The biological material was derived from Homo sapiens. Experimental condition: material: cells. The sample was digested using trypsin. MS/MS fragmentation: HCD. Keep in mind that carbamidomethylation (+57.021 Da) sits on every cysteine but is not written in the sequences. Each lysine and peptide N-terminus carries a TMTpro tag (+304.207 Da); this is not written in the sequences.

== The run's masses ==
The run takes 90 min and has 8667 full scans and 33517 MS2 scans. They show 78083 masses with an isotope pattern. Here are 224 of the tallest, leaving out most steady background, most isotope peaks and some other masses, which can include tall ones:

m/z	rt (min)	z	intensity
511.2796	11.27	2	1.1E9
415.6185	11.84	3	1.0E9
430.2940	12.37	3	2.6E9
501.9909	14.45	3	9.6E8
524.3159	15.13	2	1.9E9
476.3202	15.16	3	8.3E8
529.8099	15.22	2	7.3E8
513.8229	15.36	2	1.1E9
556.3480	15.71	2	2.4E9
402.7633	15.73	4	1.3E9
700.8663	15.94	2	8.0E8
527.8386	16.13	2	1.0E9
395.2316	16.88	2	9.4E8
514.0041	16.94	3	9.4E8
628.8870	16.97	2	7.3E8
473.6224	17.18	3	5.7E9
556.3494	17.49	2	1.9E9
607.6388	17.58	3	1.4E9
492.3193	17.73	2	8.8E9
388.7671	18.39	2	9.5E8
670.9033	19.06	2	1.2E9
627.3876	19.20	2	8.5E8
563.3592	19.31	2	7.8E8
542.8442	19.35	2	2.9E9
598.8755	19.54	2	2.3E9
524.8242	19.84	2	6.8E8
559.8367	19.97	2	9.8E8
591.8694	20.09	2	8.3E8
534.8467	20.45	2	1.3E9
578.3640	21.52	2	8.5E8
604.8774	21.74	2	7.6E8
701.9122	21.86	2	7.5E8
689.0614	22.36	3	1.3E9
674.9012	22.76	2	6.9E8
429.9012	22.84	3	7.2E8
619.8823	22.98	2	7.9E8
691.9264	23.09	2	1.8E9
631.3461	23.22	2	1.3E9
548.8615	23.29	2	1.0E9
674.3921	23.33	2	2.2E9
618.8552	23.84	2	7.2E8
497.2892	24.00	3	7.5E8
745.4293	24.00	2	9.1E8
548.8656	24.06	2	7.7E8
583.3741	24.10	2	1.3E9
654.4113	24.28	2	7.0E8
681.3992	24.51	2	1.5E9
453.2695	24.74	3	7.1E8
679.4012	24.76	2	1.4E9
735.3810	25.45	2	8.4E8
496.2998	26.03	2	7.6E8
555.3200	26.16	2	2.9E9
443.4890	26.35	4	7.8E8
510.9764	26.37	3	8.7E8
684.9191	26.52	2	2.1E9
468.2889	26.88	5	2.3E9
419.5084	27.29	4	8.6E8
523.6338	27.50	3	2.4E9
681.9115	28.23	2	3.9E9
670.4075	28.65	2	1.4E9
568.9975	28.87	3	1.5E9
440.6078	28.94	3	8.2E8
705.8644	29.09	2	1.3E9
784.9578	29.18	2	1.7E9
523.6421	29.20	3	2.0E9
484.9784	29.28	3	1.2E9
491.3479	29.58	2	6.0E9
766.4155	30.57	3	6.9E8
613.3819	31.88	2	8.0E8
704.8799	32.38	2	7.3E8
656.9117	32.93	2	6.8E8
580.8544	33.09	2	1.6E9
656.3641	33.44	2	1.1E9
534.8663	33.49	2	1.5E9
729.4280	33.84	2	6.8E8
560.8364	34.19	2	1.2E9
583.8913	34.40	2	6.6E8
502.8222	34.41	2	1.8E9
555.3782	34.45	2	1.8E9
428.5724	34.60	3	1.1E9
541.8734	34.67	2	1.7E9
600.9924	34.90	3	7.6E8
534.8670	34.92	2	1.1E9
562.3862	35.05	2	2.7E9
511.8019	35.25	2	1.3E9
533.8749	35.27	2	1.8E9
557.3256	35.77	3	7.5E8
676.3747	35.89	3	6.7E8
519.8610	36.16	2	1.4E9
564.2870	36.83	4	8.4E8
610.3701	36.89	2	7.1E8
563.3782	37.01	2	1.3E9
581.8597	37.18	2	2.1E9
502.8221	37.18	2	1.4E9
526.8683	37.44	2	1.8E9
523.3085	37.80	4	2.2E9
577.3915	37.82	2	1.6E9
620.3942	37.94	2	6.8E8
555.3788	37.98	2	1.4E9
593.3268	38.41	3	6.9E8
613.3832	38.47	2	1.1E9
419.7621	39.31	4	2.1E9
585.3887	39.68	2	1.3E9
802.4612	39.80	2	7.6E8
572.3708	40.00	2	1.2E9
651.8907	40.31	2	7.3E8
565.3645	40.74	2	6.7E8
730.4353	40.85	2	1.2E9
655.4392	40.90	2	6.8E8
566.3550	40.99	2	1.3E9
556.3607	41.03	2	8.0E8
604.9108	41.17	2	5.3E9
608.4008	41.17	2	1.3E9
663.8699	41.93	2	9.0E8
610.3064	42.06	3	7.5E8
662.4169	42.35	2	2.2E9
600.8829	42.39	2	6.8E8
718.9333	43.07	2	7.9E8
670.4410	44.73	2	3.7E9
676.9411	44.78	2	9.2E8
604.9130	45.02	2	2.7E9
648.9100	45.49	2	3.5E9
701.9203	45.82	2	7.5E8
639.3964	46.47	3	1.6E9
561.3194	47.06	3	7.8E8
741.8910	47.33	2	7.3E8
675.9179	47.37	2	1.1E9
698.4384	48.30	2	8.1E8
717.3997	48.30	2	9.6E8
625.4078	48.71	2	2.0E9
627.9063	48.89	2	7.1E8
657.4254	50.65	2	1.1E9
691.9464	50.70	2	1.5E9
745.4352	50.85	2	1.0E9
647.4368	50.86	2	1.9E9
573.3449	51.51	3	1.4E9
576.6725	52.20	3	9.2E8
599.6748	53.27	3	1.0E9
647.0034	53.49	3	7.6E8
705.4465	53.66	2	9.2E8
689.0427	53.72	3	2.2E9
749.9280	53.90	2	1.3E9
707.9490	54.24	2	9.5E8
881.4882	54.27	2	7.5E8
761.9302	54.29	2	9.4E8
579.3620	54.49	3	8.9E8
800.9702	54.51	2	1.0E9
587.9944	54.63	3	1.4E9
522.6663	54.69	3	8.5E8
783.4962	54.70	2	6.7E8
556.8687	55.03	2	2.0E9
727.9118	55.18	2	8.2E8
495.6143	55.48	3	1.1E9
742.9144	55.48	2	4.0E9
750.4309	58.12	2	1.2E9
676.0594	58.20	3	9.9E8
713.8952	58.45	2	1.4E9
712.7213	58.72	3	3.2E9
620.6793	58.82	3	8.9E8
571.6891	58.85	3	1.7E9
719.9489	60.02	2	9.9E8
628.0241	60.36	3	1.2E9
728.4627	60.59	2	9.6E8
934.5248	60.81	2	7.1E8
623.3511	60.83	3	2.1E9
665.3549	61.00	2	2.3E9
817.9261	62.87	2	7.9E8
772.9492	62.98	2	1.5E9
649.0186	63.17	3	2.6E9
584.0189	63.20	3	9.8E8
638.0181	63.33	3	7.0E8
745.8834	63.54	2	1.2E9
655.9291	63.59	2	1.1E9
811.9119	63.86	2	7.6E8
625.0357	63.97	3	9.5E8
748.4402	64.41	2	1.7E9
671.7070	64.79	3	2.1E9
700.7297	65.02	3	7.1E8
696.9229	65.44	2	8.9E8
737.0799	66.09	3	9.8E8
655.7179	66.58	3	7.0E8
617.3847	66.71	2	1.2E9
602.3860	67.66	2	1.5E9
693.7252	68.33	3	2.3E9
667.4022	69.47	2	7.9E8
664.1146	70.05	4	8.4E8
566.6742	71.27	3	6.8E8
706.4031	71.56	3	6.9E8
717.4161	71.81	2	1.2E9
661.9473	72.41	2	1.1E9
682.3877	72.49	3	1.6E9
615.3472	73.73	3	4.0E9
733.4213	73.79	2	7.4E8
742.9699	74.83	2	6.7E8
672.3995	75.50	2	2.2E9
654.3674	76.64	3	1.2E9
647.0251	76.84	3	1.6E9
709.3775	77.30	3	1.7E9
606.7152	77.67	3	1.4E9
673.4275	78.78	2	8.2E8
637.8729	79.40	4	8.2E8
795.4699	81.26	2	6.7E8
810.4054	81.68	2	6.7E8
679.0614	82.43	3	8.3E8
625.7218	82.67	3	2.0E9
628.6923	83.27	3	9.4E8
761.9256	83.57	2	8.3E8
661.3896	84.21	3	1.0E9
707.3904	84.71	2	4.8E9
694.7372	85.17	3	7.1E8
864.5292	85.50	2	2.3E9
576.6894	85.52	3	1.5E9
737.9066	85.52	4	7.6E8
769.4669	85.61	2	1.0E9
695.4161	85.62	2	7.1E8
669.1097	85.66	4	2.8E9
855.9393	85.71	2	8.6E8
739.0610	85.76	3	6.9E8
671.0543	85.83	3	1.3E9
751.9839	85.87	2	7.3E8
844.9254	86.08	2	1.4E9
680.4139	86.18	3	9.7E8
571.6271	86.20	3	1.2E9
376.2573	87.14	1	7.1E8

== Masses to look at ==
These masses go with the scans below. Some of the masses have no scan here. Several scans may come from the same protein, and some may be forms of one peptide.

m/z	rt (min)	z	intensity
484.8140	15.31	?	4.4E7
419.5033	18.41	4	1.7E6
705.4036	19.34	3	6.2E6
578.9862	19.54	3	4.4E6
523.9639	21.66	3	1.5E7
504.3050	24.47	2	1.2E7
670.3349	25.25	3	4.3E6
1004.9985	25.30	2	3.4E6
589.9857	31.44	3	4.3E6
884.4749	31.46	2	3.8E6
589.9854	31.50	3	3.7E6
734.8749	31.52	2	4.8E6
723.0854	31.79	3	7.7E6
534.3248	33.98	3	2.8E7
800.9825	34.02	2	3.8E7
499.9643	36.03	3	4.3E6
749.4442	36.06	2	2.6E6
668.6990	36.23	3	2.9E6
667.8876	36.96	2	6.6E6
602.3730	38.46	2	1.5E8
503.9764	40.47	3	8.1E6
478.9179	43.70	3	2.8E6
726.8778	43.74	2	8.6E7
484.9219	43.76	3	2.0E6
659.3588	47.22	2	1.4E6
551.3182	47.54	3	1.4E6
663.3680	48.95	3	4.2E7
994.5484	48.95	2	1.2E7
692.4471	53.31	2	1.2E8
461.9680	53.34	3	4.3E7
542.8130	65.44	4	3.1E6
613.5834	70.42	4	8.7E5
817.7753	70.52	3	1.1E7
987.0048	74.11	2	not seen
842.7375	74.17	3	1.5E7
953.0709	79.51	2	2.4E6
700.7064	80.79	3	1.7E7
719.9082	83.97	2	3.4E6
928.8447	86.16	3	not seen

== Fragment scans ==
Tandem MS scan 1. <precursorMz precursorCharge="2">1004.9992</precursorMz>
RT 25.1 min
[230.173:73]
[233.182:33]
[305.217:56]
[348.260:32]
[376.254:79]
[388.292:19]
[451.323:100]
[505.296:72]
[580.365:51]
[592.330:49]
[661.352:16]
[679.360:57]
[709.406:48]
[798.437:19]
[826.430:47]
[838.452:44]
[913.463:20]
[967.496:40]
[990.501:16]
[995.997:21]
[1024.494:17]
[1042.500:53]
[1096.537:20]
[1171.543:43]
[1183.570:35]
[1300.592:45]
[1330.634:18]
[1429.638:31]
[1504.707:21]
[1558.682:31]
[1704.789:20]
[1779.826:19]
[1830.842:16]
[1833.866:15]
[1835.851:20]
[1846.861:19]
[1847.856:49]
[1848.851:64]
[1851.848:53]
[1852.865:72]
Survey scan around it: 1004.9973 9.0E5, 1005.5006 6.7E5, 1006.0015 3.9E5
Annotation:
305.22 → tag ion
348.26 → a1
376.25 → b1
451.32 → y1
505.30 → b2
580.37 → y2
592.33 → b3
661.35 → b4-H2O
679.36 → b4
709.41 → y3
798.44 → a5
826.43 → b5
838.45 → y4
913.46 → b6
967.50 → y5
996.00 → parent-H2O^2+
1024.49 → b7-H2O
1042.50 → b7
1096.54 → y6
1171.54 → b8
1183.57 → y7
1300.59 → b9
1330.63 → y8
1429.64 → b10
1504.71 → y10
1558.68 → b11
Proposed peptide: AESSFSEEEEEK
Reliability: very high, 99%
Competing matches: n/a
From: COMM domain-containing protein 10 (COMMD10, Q9Y6G5)

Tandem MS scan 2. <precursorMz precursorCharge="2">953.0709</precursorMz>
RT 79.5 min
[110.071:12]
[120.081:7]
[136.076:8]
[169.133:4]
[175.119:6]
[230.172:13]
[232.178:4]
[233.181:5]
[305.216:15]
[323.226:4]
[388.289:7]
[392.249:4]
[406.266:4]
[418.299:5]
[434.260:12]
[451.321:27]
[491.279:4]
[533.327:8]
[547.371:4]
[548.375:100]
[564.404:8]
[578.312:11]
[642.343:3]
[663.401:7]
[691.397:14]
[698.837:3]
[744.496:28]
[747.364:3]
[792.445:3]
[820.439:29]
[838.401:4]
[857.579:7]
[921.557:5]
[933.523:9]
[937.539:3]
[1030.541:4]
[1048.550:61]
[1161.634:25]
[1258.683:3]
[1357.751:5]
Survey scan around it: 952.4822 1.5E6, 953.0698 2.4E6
Annotation:
305.22 → tag ion
406.27 → a1
434.26 → b1
451.32 → y1
491.28 → b2
548.38 → y2
578.31 → b3
663.40 → a4
691.40 → b4
744.50 → y4
792.45 → a5
820.44 → b5
857.58 → y5
933.52 → b6
1030.54 → b7-H2O
1048.55 → b7
1161.63 → b8
1258.68 → b9
1357.75 → b10
Proposed peptide: EGSIEIDIPVPK
Reliability: high, 90%
Competing matches: n/a
From: Methylcrotonoyl-CoA carboxylase subunit alpha, mitochondrial (MCCC1, Q96RQ3)

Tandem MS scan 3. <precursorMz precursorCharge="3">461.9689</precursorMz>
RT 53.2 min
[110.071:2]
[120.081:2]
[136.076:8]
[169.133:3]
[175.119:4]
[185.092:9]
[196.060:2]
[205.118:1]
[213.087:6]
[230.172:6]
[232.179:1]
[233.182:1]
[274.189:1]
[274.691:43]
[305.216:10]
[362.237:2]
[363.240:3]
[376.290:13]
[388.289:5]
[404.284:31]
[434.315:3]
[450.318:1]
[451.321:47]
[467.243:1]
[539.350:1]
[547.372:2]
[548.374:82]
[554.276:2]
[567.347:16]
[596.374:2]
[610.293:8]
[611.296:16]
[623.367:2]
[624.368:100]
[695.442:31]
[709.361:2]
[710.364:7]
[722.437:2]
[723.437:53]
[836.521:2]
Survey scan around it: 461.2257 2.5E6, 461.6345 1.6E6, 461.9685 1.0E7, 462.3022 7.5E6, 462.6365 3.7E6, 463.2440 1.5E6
Annotation:
136.08 → immonium Y
274.69 → y2^2+
305.22 → tag ion
376.29 → a1
404.28 → b1
451.32 → y1
539.35 → a2
548.37 → y2
567.35 → b2
596.37 → a3
624.37 → b3
695.44 → a4
723.44 → b4
836.52 → b5
Proposed peptide: VYGVIPK
Reliability: very high, 99%
Competing matches: n/a
From: Ribonuclease T2 (RNASET2, O00584)

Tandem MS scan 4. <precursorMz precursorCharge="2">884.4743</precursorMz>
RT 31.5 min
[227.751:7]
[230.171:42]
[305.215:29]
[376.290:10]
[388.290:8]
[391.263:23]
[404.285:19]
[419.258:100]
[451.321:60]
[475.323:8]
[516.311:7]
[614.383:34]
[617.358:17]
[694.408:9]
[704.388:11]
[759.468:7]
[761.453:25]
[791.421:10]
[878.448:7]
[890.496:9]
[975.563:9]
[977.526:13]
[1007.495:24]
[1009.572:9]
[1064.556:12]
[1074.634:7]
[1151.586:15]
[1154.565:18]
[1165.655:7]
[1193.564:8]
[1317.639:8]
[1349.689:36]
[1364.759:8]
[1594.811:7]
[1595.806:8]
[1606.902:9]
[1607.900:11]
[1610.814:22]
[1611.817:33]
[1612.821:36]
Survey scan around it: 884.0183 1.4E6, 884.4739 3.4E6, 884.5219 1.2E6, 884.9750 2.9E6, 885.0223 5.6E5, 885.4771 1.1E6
Annotation:
305.22 → tag ion
391.26 → a1
419.26 → b1
451.32 → y1
516.31 → b2
614.38 → y2
617.36 → b3
704.39 → b4
761.45 → y3
791.42 → b5
878.45 → b6
890.50 → y4
977.53 → y5
1007.50 → b7
1064.56 → y6
1151.59 → y7
1154.57 → b8
1317.64 → b9
1349.69 → y9
Proposed peptide: NPTSSSEFYK
Reliability: very high, 99%
Competing matches: n/a
From: Angiomotin (AMOT, Q4VCS5)

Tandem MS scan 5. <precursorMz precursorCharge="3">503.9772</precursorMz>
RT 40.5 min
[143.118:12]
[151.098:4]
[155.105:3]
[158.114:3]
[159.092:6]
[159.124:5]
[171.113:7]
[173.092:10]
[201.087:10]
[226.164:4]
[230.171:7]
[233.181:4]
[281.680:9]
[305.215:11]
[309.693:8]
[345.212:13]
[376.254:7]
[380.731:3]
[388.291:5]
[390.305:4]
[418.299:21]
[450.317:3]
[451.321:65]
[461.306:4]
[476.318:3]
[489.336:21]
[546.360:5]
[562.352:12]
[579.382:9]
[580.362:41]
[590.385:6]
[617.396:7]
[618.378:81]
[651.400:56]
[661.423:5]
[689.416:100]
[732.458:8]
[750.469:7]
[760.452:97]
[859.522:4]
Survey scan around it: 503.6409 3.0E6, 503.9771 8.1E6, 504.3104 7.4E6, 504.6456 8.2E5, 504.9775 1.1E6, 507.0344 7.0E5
Annotation:
143.12 → int(AV-CO)
171.11 → int(AV)
173.09 → int(AE-CO)
201.09 → int(AE)
226.16 → y1^2+
281.68 → y2-H2O^2+
305.22 → tag ion
390.31 → a1
418.30 → b1
451.32 → y1
489.34 → b2
562.35 → y2-H2O
580.36 → y2
590.39 → a3
618.38 → b3
651.40 → y3
661.42 → a4
689.42 → b4
732.46 → y4-H2O
750.47 → y4
760.45 → b5
859.52 → b6
Proposed peptide: LAEAAVAEK
Reliability: very high, 99%
Competing matches: n/a
From: Integrator complex subunit 1 (INTS1, Q8N201)

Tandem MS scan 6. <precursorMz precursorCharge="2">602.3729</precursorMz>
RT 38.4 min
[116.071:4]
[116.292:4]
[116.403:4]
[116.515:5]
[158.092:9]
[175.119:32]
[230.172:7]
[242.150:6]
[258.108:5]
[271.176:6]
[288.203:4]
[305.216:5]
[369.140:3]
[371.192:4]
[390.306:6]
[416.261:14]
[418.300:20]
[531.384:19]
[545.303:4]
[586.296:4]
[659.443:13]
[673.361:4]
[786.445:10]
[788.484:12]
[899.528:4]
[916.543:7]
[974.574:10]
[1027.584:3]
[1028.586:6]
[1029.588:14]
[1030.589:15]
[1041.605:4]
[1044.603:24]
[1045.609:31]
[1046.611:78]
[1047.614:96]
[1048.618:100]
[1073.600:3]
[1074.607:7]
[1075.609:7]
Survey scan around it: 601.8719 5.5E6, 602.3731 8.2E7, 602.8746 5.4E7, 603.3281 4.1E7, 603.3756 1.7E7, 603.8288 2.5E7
Annotation:
158.09 → y1-NH3
175.12 → y1
271.18 → y2-NH3
288.20 → y2
305.22 → tag ion
371.19 → int(LQE)
390.31 → a1
416.26 → y3
418.30 → b1
531.38 → b2
545.30 → y4
659.44 → b3
673.36 → y5
786.45 → y6
788.48 → b4
916.54 → b5
Proposed peptide: LLQEQLR
Reliability: low, 60%
Competing matches: LIQEQLR [very low, 35%]
From: Angiomotin (AMOT, Q4VCS5) (or a close relative)

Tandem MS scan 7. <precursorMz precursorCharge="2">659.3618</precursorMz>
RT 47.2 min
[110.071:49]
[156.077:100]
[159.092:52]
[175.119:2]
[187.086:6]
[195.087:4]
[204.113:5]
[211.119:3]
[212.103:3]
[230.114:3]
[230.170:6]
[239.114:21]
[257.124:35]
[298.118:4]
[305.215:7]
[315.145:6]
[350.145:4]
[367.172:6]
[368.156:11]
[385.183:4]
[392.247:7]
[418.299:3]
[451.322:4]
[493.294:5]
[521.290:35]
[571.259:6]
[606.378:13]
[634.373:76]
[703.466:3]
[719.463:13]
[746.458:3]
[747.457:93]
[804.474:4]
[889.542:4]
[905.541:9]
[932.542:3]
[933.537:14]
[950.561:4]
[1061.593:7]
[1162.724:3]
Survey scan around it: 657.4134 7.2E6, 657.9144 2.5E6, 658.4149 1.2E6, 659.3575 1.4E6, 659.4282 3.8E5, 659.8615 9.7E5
Annotation:
110.07 → immonium H
156.08 → y1
159.09 → immonium W
212.10 → int(QT-H2O)
230.11 → int(QT)
239.11 → y2-H2O
257.12 → y2
305.22 → tag ion
315.15 → int(WQ)
367.17 → y3-H2O
368.16 → y3-NH3
385.18 → y3
392.25 → b1
493.29 → a2
521.29 → b2
571.26 → y4
606.38 → a3
634.37 → b3
719.46 → a4
747.46 → b4
905.54 → a5
933.54 → b5
1061.59 → b6
Proposed peptide: SELLWQTH
Reliability: very high, 99%
Competing matches: n/a
From: Zinc finger protein 830 (ZNF830, Q96NB3)

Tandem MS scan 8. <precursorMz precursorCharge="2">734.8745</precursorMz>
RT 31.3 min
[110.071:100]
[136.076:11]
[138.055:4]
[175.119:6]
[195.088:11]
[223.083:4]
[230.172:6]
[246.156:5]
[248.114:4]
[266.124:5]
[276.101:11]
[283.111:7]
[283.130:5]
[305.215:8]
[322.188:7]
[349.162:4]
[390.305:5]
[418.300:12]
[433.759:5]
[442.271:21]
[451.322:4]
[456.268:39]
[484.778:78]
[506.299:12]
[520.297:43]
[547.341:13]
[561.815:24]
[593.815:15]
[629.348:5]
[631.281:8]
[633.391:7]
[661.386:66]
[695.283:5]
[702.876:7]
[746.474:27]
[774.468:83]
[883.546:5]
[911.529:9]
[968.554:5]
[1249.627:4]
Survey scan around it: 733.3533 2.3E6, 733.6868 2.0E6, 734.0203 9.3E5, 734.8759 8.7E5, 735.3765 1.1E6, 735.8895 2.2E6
Annotation:
110.07 → immonium H
136.08 → immonium Y
195.09 → int(HG)
266.12 → int(HGA)
276.10 → int(GAM(+15.99))
283.13 → y2
305.22 → tag ion
390.31 → a1
418.30 → b1
456.27 → b5^2+
484.78 → b6^2+
520.30 → b7^2+
547.34 → b2
593.82 → b8^2+
631.28 → y6-CH4SO
633.39 → a3
661.39 → b3
695.28 → y6
702.88 → parent-CH4SO^2+
746.47 → a4
774.47 → b4
911.53 → b5
968.55 → b6
Proposed peptide: LENLHGAM(+15.99)YT
Reliability: very high, 99%
Competing matches: n/a
From: E3 ubiquitin-protein ligase RNF181 (RNF181, Q9P0P0)

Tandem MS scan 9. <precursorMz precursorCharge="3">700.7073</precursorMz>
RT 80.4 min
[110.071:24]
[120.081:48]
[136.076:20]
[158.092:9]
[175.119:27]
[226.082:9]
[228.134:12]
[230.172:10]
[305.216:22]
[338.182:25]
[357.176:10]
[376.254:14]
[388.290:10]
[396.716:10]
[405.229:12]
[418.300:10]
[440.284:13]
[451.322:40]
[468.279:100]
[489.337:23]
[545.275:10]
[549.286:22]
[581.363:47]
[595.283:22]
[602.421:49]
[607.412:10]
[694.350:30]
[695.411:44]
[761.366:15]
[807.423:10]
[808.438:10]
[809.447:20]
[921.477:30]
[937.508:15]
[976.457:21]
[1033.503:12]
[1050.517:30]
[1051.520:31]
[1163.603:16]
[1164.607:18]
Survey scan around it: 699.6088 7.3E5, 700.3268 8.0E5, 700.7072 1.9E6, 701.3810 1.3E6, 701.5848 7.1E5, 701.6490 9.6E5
Annotation:
136.08 → immonium Y
158.09 → y1-NH3
175.12 → y1
228.13 → int(IN)
305.22 → tag ion
338.18 → y2
357.18 → int(LEN)
440.28 → a1
468.28 → b1
581.36 → b2
595.28 → y4
694.35 → y5
695.41 → b3
809.45 → b4
921.48 → y7
937.51 → b5
1033.50 → y8-NH3
1050.52 → y8
1051.52 → y8 M+1
1163.60 → y9
1164.61 → y9 M+1
Proposed peptide: YINNQLENLVQEYR
Reliability: very high, 99%
Competing matches: n/a
From: Intraflagellar transport protein 57 homolog (IFT57, Q9NWB7)

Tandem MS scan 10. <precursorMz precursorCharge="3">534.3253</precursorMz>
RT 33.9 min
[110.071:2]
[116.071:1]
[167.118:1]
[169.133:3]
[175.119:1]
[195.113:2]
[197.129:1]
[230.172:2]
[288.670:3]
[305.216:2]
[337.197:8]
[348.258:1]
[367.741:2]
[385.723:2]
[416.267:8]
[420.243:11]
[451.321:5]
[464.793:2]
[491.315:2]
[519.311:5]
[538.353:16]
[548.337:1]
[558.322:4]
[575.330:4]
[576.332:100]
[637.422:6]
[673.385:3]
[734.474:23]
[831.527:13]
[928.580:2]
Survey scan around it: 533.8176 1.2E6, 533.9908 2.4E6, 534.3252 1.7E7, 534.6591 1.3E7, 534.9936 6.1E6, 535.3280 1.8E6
Annotation:
167.12 → int(PP-CO)
169.13 → int(PV-CO)
195.11 → int(PP)
197.13 → int(PV)
305.22 → tag ion
367.74 → y4^2+
416.27 → y5^2+
420.24 → b1
451.32 → y1
464.79 → y6^2+
491.32 → a2
519.31 → b2
538.35 → y2
548.34 → a3
558.32 → b3-H2O
576.33 → b3
637.42 → y3
673.39 → b4
734.47 → y4
831.53 → y5
928.58 → y6
Proposed peptide: DVGPPPPVSK
Reliability: very high, 99%
Competing matches: n/a
From: Pyruvate dehydrogenase protein X component, mitochondrial (PDHX, O00330)

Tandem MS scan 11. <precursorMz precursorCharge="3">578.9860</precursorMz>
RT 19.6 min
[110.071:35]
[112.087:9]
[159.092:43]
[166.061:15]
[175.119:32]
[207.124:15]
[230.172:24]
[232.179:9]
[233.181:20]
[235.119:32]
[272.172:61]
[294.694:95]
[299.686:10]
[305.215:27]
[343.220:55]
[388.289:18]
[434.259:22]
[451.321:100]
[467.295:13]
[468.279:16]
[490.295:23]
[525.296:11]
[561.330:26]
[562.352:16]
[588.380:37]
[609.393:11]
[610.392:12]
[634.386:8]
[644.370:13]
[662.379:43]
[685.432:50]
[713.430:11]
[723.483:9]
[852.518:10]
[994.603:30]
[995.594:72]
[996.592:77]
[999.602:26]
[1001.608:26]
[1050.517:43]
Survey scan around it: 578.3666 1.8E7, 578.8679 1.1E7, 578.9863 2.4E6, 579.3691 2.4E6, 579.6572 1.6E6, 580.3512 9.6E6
Annotation:
110.07 → immonium H
159.09 → immonium W
207.12 → int(PH-CO)
235.12 → int(PH)
294.69 → y2^2+
305.22 → tag ion
343.22 → y3^2+
451.32 → y1
490.30 → b2
561.33 → b3
588.38 → y2
634.39 → a4
644.37 → b4-H2O
662.38 → b4
685.43 → y3
1050.52 → b7
Proposed peptide: GQATWSDPHK
Reliability: very high, 99%
Competing matches: n/a
From: L-xylulose reductase (DCXR, Q7Z4W1)

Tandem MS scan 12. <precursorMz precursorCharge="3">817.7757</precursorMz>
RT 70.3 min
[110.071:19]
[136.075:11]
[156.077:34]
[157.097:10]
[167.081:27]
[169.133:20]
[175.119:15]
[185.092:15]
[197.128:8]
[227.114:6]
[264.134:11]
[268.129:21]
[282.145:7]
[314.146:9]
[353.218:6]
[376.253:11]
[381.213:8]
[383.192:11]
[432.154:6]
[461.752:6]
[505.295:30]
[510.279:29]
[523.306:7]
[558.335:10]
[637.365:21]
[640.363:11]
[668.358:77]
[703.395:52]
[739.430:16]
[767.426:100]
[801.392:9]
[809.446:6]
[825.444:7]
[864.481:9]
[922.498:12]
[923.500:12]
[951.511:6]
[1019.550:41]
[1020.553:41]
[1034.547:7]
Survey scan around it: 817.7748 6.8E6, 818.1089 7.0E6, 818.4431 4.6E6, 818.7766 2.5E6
Annotation:
110.07 → immonium H
136.08 → immonium Y
156.08 → y1
157.10 → int(PS-CO)
167.08 → int(PS-H2O)
169.13 → int(VP-CO)
185.09 → int(PS)
197.13 → int(VP)
227.11 → y2
264.13 → int(PSP-H2O)
282.15 → int(PSP)
314.15 → y3
376.25 → b1
381.21 → int(PSPV)
383.19 → int(PSTP)
461.75 → y9^2+
505.30 → b2
510.28 → y10^2+
637.37 → y6
640.36 → a3
668.36 → b3
739.43 → a4
767.43 → b4
825.44 → y8
864.48 → b5
922.50 → y9
923.50 → y9 M+1
951.51 → b6
1019.55 → y10
1020.55 → y10 M+1
1034.55 → b7-H2O
Proposed peptide: AEYVPSTPSPVPPSTPLLSAH
Reliability: very high, 99%
Competing matches: n/a
From: Angiomotin (AMOT, Q4VCS5)

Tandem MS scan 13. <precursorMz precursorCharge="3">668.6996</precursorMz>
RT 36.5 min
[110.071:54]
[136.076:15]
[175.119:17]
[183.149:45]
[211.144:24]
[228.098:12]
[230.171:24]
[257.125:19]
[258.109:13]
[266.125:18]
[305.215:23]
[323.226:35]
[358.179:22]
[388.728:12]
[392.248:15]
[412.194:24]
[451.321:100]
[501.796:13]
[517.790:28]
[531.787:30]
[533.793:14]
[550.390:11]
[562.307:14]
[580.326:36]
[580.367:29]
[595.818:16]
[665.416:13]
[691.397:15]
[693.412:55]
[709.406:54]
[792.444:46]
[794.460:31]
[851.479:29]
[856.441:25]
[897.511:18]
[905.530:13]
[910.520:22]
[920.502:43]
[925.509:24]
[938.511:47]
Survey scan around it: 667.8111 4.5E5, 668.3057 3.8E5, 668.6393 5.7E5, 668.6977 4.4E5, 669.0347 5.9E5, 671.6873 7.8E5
Annotation:
183.15 → int(PI-CO)
211.14 → int(PI)
305.22 → tag ion
358.18 → int(PIM(+15.99))
392.25 → b1
451.32 → y1
501.80 → y6-CH4SO^2+
533.79 → y6^2+
580.33 → b3
580.37 → y2
665.42 → a4
691.40 → y3-H2O
693.41 → b4
709.41 → y3
792.44 → y4-CH4SO
794.46 → b5
851.48 → b6
856.44 → y4
905.53 → y5-CH4SO
910.52 → a7
920.50 → b7-H2O
938.51 → b7
Proposed peptide: SSTLTGSPIM(+15.99)EEK
Reliability: very high, 99%
Competing matches: n/a
From: Angiomotin (AMOT, Q4VCS5)

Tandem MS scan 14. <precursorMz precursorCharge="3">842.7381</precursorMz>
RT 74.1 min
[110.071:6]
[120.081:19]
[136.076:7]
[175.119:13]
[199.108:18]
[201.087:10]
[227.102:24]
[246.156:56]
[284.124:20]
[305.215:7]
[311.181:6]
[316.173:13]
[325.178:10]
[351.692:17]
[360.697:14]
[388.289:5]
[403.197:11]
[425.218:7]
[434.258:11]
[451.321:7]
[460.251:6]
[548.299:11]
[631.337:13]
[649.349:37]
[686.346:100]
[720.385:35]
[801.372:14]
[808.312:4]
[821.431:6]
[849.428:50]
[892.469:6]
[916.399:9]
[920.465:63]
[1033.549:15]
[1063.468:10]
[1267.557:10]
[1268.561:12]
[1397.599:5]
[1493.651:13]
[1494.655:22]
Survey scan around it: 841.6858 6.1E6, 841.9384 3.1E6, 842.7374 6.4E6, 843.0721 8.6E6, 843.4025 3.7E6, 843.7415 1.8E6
Annotation:
120.08 → immonium F
175.12 → y1
199.11 → int(PE-CO)
201.09 → int(AE)
227.10 → int(PE)
246.16 → y2
284.12 → int(PEG)
305.22 → tag ion
434.26 → b1
460.25 → y4
548.30 → b2
631.34 → b3-H2O
649.35 → b3
686.35 → y6
720.39 → b4
801.37 → y7
821.43 → a5
849.43 → b5
892.47 → a6
916.40 → y8
920.47 → b6
1033.55 → b7
1063.47 → y9
1267.56 → y11
1268.56 → y11 M+1
1493.65 → y13
1494.66 → y13 M+1
Proposed peptide: ENTAEALPEGFFDDPEVDAR
Reliability: very high, 99%
Competing matches: n/a
From: Zinc finger protein 830 (ZNF830, Q96NB3)

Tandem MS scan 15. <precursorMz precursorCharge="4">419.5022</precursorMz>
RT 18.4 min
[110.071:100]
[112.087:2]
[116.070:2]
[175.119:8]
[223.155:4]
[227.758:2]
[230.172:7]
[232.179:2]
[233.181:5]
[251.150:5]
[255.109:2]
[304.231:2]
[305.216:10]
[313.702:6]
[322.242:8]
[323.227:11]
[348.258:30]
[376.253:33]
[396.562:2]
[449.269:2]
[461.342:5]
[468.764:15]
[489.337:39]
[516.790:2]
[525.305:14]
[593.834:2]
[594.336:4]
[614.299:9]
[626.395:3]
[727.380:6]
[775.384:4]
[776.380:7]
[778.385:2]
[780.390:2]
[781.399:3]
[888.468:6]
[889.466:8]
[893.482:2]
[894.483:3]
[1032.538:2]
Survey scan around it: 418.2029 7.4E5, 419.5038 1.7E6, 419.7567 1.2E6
Annotation: none
Proposed peptide: unidentified

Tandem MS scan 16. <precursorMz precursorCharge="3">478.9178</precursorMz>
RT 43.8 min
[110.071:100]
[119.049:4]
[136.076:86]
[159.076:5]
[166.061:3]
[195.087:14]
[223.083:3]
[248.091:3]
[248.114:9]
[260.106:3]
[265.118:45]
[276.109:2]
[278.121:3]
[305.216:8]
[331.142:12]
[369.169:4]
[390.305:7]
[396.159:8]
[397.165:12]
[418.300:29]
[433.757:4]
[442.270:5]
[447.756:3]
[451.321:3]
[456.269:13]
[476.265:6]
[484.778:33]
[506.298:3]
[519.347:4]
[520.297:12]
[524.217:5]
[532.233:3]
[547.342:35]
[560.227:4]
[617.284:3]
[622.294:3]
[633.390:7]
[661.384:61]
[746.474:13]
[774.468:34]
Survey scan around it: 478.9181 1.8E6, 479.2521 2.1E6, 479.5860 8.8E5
Relative to scan 8, this peptide measures about 34.00 Da lighter. The peaks in common include scan 8's b1, b2, b3, b4, b5^2+, b6^2+ and b7^2+.
Annotation:
110.07 → immonium H
136.08 → immonium Y
195.09 → int(HG)
260.11 → int(GAM)
265.12 → y2
305.22 → tag ion
331.14 → y6^2+
390.31 → a1
396.16 → y3
397.17 → int(HGAM)
418.30 → b1
447.76 → b5-NH3^2+
456.27 → b5^2+
476.27 → b6-NH3^2+
484.78 → b6^2+
519.35 → a2
520.30 → b7^2+
524.22 → y5
547.34 → b2
633.39 → a3
661.38 → b3
746.47 → a4
774.47 → b4
Proposed peptide: LENLHGAMYT(-18.01)
Reliability: high, 85%
Competing matches: n/a
From: E3 ubiquitin-protein ligase RNF181 (RNF181, Q9P0P0)

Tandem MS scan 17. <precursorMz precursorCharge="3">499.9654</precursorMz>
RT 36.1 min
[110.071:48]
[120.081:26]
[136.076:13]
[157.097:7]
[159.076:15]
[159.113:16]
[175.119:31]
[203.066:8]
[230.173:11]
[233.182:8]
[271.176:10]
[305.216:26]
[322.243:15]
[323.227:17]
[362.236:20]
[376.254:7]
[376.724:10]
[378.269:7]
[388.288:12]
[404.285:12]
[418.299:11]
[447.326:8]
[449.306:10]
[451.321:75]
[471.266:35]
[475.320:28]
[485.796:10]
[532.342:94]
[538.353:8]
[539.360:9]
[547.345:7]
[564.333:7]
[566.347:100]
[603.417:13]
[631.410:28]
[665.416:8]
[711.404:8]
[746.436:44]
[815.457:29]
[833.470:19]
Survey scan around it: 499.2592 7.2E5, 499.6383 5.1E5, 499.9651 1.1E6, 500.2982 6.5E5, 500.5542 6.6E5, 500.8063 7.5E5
Annotation:
157.10 → int(GV)
203.07 → int(DS)
305.22 → tag ion
362.24 → b1
376.72 → y4^2+
447.33 → a2
451.32 → y1
475.32 → b2
532.34 → b3
566.35 → y2
603.42 → a4
631.41 → b4
665.42 → y3
746.44 → b5
815.46 → b6-H2O
833.47 → b6
Proposed peptide: GLGVDSVDK
Reliability: very high, 99%
Competing matches: n/a
From: Cytoplasmic 60S subunit biogenesis factor ZNF622 (ZNF622, Q969S3)

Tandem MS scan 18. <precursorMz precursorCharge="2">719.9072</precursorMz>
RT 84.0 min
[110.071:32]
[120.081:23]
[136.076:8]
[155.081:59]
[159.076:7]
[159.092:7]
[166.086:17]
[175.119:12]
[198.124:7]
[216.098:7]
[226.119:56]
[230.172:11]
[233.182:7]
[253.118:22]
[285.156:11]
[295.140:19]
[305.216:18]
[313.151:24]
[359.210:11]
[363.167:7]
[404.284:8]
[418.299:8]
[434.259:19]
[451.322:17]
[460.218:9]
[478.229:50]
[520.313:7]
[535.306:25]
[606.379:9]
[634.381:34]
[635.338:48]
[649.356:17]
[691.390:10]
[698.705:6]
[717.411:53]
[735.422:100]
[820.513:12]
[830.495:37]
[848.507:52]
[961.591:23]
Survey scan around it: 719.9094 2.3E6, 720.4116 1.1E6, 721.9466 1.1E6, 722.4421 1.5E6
Annotation: none
Proposed peptide: none found

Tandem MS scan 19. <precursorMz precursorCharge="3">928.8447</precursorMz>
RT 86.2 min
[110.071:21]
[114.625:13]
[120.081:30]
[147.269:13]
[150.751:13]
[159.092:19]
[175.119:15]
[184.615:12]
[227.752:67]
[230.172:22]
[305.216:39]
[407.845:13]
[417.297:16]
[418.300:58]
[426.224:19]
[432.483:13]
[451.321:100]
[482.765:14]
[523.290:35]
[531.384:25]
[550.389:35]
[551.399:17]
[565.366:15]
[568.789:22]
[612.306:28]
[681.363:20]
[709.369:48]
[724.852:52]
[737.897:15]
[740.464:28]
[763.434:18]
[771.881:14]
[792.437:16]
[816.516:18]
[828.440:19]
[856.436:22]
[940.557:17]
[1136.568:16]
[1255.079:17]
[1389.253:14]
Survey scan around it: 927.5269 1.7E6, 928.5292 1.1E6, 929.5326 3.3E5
Annotation: none
Proposed peptide: unknown

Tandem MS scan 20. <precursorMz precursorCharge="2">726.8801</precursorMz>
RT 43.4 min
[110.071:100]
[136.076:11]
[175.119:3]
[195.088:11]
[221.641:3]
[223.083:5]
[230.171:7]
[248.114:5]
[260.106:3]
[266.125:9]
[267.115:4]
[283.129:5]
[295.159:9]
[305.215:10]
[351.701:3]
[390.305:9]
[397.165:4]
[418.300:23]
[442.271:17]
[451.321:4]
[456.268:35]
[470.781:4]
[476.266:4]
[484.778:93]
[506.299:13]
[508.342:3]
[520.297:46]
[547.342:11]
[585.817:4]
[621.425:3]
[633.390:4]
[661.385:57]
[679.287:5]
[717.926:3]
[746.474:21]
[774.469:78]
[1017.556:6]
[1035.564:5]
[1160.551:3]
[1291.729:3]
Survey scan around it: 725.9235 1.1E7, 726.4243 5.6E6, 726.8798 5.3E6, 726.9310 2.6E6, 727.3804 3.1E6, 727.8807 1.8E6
Relative to scan 8, this peptide measures about 15.99 Da lighter. Shared peaks include that scan's b1, b2, b3, b4, b5^2+, b6^2+, b7^2+ and y2. Shifted by that mass, divided by the ion's charge: scan 8's b8^2+ to 585.82, y6 to 679.29.
Annotation:
110.07 → immonium H
136.08 → immonium Y
195.09 → int(HG)
260.11 → int(GAM)
266.13 → int(HGA)
283.13 → y2
305.22 → tag ion
390.31 → a1
397.17 → int(HGAM)
418.30 → b1
456.27 → b5^2+
476.27 → b6-NH3^2+
484.78 → b6^2+
520.30 → b7^2+
547.34 → b2
585.82 → b8^2+
633.39 → a3
661.39 → b3
679.29 → y6
746.47 → a4
774.47 → b4
Proposed peptide: LENLHGAMYT
Reliability: very high, 99%
Competing matches: n/a
From: E3 ubiquitin-protein ligase RNF181 (RNF181, Q9P0P0)

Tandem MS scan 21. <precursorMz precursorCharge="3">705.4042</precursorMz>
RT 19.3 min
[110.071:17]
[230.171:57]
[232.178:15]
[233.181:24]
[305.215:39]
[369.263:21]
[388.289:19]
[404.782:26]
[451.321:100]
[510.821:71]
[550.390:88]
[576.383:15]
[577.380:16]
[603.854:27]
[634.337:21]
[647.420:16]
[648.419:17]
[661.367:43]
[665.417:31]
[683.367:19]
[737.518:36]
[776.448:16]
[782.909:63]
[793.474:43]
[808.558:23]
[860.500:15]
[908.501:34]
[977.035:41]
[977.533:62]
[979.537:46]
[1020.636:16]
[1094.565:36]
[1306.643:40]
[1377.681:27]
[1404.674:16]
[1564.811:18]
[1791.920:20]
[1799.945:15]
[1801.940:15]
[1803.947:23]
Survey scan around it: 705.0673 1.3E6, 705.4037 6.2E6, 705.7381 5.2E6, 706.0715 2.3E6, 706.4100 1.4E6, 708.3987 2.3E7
Annotation:
305.22 → tag ion
369.26 → b1^2+
404.78 → b2^2+
451.32 → y1
510.82 → b4^2+
550.39 → y2
603.85 → b6^2+
661.37 → b7^2+
665.42 → y3
737.52 → b1
776.45 → y4-NH3
782.91 → b9^2+
793.47 → y4
808.56 → b2
908.50 → y5
1020.64 → b4
1094.57 → y7
1306.64 → y9
1377.68 → y10
1564.81 → b9
Proposed peptide: KAPDADDQDVK
Reliability: very high, 99%
Competing matches: n/a
From: Zinc finger protein 830 (ZNF830, Q96NB3)

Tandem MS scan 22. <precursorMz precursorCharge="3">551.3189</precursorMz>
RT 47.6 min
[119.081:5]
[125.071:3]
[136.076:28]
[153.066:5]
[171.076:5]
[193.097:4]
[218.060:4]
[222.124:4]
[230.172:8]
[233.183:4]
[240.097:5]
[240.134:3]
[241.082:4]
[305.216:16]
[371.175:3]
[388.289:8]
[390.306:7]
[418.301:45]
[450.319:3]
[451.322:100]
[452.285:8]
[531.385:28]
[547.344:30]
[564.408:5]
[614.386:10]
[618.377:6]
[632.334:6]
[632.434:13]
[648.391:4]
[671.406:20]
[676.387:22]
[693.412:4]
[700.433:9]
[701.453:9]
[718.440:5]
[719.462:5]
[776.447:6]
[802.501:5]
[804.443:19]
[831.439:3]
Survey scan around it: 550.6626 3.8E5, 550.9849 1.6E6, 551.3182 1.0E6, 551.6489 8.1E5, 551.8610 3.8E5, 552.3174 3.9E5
Annotation:
136.08 → immonium Y
218.06 → int(CG)
305.22 → tag ion
390.31 → a1
418.30 → b1
451.32 → y1
531.39 → b2
614.39 → y2
632.43 → b3
671.41 → y3
701.45 → b4-H2O
719.46 → b4
802.50 → b5-H2O
831.44 → y4
Proposed peptide: LLTSTCGYK selected as M+1
Reliability: very high, 99%
Competing matches: n/a
From: Integrator complex subunit 1 (INTS1, Q8N201)

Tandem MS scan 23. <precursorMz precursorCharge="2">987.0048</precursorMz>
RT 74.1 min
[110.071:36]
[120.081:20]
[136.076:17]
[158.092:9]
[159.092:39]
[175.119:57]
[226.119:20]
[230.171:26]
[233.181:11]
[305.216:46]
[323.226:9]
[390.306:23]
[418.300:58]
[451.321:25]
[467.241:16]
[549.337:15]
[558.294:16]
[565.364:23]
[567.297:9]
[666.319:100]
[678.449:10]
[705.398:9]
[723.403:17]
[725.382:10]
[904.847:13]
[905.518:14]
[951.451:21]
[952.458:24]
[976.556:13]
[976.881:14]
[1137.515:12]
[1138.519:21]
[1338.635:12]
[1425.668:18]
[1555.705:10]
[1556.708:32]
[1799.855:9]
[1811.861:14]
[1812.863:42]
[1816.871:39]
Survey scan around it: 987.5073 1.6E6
Annotation:
120.08 → immonium F
158.09 → y1-NH3
175.12 → y1
305.22 → tag ion
390.31 → a1
418.30 → b1
549.34 → b2
666.32 → y5
705.40 → b4-H2O
723.40 → b4
951.45 → y8
952.46 → y8 M+1
1137.52 → y10
1555.71 → y14
Proposed peptide: IMSSIGEGIDFSQER
Reliability: very high, 99%
Competing matches: n/a
From: Ankyrin repeat and SAM domain-containing protein 1A (ANKS1A, Q92625)

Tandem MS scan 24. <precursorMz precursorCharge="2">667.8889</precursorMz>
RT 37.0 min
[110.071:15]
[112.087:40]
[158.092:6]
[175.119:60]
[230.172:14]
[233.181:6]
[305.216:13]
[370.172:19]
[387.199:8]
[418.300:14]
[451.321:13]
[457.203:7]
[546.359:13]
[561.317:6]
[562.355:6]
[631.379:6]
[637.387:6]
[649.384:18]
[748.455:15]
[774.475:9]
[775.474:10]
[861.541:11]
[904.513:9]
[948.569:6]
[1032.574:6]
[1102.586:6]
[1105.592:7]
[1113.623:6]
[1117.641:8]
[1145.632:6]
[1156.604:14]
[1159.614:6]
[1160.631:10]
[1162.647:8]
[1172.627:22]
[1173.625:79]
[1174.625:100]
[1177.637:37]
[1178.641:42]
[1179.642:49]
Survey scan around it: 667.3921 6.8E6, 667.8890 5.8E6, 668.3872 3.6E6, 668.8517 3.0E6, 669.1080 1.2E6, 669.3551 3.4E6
Annotation: none
Proposed peptide: unassigned

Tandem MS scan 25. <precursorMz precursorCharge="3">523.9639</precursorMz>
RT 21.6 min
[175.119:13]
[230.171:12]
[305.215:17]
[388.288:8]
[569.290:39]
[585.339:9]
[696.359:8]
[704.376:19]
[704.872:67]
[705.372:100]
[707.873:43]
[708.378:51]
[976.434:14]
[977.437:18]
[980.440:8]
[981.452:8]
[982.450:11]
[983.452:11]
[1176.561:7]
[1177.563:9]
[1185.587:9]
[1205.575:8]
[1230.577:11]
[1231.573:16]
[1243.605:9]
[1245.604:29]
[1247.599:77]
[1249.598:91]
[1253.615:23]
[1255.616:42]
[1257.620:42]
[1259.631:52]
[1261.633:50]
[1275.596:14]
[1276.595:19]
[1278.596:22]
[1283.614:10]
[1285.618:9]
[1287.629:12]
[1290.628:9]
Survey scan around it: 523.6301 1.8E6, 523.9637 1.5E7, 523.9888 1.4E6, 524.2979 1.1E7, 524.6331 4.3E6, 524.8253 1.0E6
Annotation:
305.22 → tag ion
Proposed peptide: TVAYTEQK, carrying a sodium ion in place of a proton (+21.982 Da) at an undetermined site
Reliability: very low, 35%
Competing matches: PSRPGGPQSRAR [very low, 10%]
From: Protein disulfide-isomerase A3 (PDIA3, P30101), if the peptide is right

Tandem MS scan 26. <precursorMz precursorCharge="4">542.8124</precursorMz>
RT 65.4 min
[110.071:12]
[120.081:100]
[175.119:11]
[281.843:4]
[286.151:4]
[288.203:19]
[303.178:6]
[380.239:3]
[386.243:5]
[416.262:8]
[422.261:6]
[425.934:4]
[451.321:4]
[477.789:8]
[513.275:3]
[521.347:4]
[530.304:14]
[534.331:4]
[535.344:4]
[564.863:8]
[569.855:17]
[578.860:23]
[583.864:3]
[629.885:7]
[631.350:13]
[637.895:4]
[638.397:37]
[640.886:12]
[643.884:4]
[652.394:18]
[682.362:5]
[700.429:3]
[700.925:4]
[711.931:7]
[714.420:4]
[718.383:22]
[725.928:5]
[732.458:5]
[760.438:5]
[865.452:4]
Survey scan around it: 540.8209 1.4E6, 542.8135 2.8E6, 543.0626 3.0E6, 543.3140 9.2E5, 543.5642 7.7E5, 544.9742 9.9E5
Annotation:
120.08 → immonium F
175.12 → y1
281.84 → b4^3+
286.15 → y2-NH3
303.18 → y2
386.24 → b7^3+
416.26 → y3
422.26 → b4^2+
513.28 → y4-NH3
530.30 → y4
535.34 → b6^2+
569.86 → b7-H2O^2+
578.86 → b7^2+
631.35 → y5
643.88 → b8-NH3^2+
652.39 → b8^2+
718.38 → y6
725.93 → b9^2+
760.44 → b10-H2O^2+
865.45 → y7
Proposed peptide: RRPEILSFFSTNLQR
Reliability: very high, 99%
Competing matches: n/a
From: Integrator complex subunit 1 (INTS1, Q8N201)

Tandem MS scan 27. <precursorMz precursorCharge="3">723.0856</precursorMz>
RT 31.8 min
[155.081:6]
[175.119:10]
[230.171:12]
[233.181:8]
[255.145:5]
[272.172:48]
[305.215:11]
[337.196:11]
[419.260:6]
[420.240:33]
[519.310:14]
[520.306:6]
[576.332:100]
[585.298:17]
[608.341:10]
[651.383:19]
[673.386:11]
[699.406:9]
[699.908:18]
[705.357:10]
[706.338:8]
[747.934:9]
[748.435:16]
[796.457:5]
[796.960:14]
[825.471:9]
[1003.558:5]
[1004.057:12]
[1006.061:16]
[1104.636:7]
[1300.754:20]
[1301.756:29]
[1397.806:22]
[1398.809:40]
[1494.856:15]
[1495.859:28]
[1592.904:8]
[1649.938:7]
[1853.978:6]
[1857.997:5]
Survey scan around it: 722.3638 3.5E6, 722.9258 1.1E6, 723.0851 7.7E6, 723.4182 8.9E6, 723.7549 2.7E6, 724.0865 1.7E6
Compared with scan 10, the neutral mass is about 566.28 Da heavier. Shared peaks include scan 10's b1, b2, b3 and b4. Shifted by that mass, divided by the ion's charge: that scan's y2 to 1104.64 (y7 here), y4 to 1300.75 (y9 here), y5 to 1397.81 (y10 here), y5^2+ to 699.41 (y10^2+ here), y6 to 1494.86 (y11 here).
Annotation:
155.08 → int(GP)
175.12 → y1
255.15 → y2-NH3
272.17 → y2
305.22 → tag ion
420.24 → b1
519.31 → b2
576.33 → b3
585.30 → y5
673.39 → b4
699.41 → y10^2+
747.93 → y11^2+
748.44 → y11^2+ M+1
796.46 → y12^2+
1104.64 → y7
1300.75 → y9
1301.76 → y9 M+1
1397.81 → y10
1494.86 → y11
Proposed peptide: DVGPPPPVSKPSEPR
Reliability: very high, 99%
Competing matches: n/a
From: Pyruvate dehydrogenase protein X component, mitochondrial (PDHX, O00330)

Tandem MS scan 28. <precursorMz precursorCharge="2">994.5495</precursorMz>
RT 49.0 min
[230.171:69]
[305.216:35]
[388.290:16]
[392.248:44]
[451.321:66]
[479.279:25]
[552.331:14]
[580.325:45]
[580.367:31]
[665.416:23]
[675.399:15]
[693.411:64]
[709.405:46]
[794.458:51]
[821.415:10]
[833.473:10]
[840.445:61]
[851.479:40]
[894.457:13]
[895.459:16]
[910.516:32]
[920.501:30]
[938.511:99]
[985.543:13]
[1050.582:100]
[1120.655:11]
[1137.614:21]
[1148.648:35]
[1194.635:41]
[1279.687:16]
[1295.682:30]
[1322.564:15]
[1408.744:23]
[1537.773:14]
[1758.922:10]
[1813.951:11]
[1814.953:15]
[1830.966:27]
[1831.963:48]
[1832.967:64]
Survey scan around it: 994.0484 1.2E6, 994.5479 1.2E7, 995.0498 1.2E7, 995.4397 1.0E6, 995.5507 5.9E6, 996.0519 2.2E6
Against scan 13, the neutral mass is about 15.99 Da lighter. Shared peaks include that scan's b3, b4, b5, b6, b7, y1, y2 and y3. Shifted by that mass: scan 13's y4 to 840.45.
Annotation:
305.22 → tag ion
392.25 → b1
451.32 → y1
479.28 → b2
552.33 → a3
580.33 → b3
580.37 → y2
665.42 → a4
675.40 → b4-H2O
693.41 → b4
709.41 → y3
794.46 → b5
833.47 → b6-H2O
840.45 → y4
851.48 → b6
910.52 → a7
920.50 → b7-H2O
938.51 → b7
985.54 → parent-H2O^2+
1050.58 → y6
1120.66 → a9
1137.61 → y7
1148.65 → b9
1194.64 → y8
1279.69 → b10
1295.68 → y9
1537.77 → b12
Proposed peptide: SSTLTGSPIMEEK
Reliability: very high, 99%
Competing matches: n/a
From: Angiomotin (AMOT, Q4VCS5)

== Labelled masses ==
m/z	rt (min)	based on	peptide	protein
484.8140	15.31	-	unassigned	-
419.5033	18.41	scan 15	unassigned	-
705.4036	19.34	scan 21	KAPDADDQDVK	ZNF830
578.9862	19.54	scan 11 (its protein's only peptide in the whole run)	GQATWSDPHK	DCXR (rests on one peptide)
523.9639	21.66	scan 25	TVAYTEQK with a sodium ion in place of a proton (+21.982 Da) (unlocalised) (only a guess)	PDIA3, if the peptide is right
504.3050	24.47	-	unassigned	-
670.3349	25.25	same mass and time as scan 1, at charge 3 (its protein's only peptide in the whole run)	AESSFSEEEEEK	COMMD10 (rests on one peptide)
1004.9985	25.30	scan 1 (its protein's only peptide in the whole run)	AESSFSEEEEEK	COMMD10 (rests on one peptide)
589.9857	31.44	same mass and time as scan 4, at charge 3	NPTSSSEFYK	AMOT
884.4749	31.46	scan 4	NPTSSSEFYK	AMOT
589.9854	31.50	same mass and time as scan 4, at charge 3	NPTSSSEFYK	AMOT
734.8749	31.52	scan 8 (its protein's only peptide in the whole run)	LENLHGAM(+15.99)YT	RNF181 (rests on one peptide)
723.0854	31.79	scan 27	DVGPPPPVSKPSEPR	PDHX
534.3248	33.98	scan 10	DVGPPPPVSK	PDHX
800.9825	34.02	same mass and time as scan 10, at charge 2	DVGPPPPVSK	PDHX
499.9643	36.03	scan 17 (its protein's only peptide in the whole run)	GLGVDSVDK	ZNF622 (rests on one peptide)
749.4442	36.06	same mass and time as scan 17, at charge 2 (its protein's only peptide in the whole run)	GLGVDSVDK	ZNF622 (rests on one peptide)
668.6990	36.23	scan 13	SSTLTGSPIM(+15.99)EEK	AMOT
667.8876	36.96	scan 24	unassigned	-
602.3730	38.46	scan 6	LLQEQLR (I or L uncertain)	AMOT (or a close relative)
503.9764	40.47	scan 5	LAEAAVAEK	INTS1
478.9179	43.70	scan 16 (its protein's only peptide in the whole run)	LENLHGAMYT(-18.01)	RNF181 (rests on one peptide)
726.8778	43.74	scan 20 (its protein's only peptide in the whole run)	LENLHGAMYT	RNF181 (rests on one peptide)
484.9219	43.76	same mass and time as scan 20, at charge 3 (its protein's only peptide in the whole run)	LENLHGAMYT	RNF181 (rests on one peptide)
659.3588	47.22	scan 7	SELLWQTH	ZNF830
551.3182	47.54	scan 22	LLTSTCGYK selected as M+1	INTS1
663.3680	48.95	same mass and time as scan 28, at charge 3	SSTLTGSPIMEEK	AMOT
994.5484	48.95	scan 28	SSTLTGSPIMEEK	AMOT
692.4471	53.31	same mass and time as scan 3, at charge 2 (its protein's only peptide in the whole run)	VYGVIPK	RNASET2 (rests on one peptide)
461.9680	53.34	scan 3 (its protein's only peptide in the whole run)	VYGVIPK	RNASET2 (rests on one peptide)
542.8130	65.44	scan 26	RRPEILSFFSTNLQR	INTS1
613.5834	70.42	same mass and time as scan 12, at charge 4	AEYVPSTPSPVPPSTPLLSAH	AMOT
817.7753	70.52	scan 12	AEYVPSTPSPVPPSTPLLSAH	AMOT
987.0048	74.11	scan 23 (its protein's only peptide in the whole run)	IMSSIGEGIDFSQER	ANKS1A (rests on one peptide)
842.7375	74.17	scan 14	ENTAEALPEGFFDDPEVDAR	ZNF830
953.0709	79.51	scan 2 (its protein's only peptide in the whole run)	EGSIEIDIPVPK	MCCC1 (rests on one peptide)
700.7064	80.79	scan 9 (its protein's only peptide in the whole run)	YINNQLENLVQEYR	IFT57 (rests on one peptide)
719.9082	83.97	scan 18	unassigned	-
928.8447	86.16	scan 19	unassigned	-

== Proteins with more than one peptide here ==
- Scans 4, 6, 12, 13 and 28: 4 peptides of Angiomotin (AMOT, Q4VCS5). These scans cover residues 18-24, 210-219, 802-814 and 834-854 of its 1084 residues. 1 of the peptides could also come from a close relative.
- Scans 5, 22 and 26: 3 peptides of Integrator complex subunit 1 (INTS1, Q8N201). These scans cover residues 92-100, 353-361 and 2076-2090 of its 2190 residues.
- Scans 7, 14 and 21: 3 peptides of Zinc finger protein 830 (ZNF830, Q96NB3). These scans cover residues 62-69, 104-114 and 240-259 of its 372 residues.
- Scans 10 and 27: 2 peptides of Pyruvate dehydrogenase protein X component, mitochondrial (PDHX, O00330). These scans cover residues 146-160 of its 501 residues.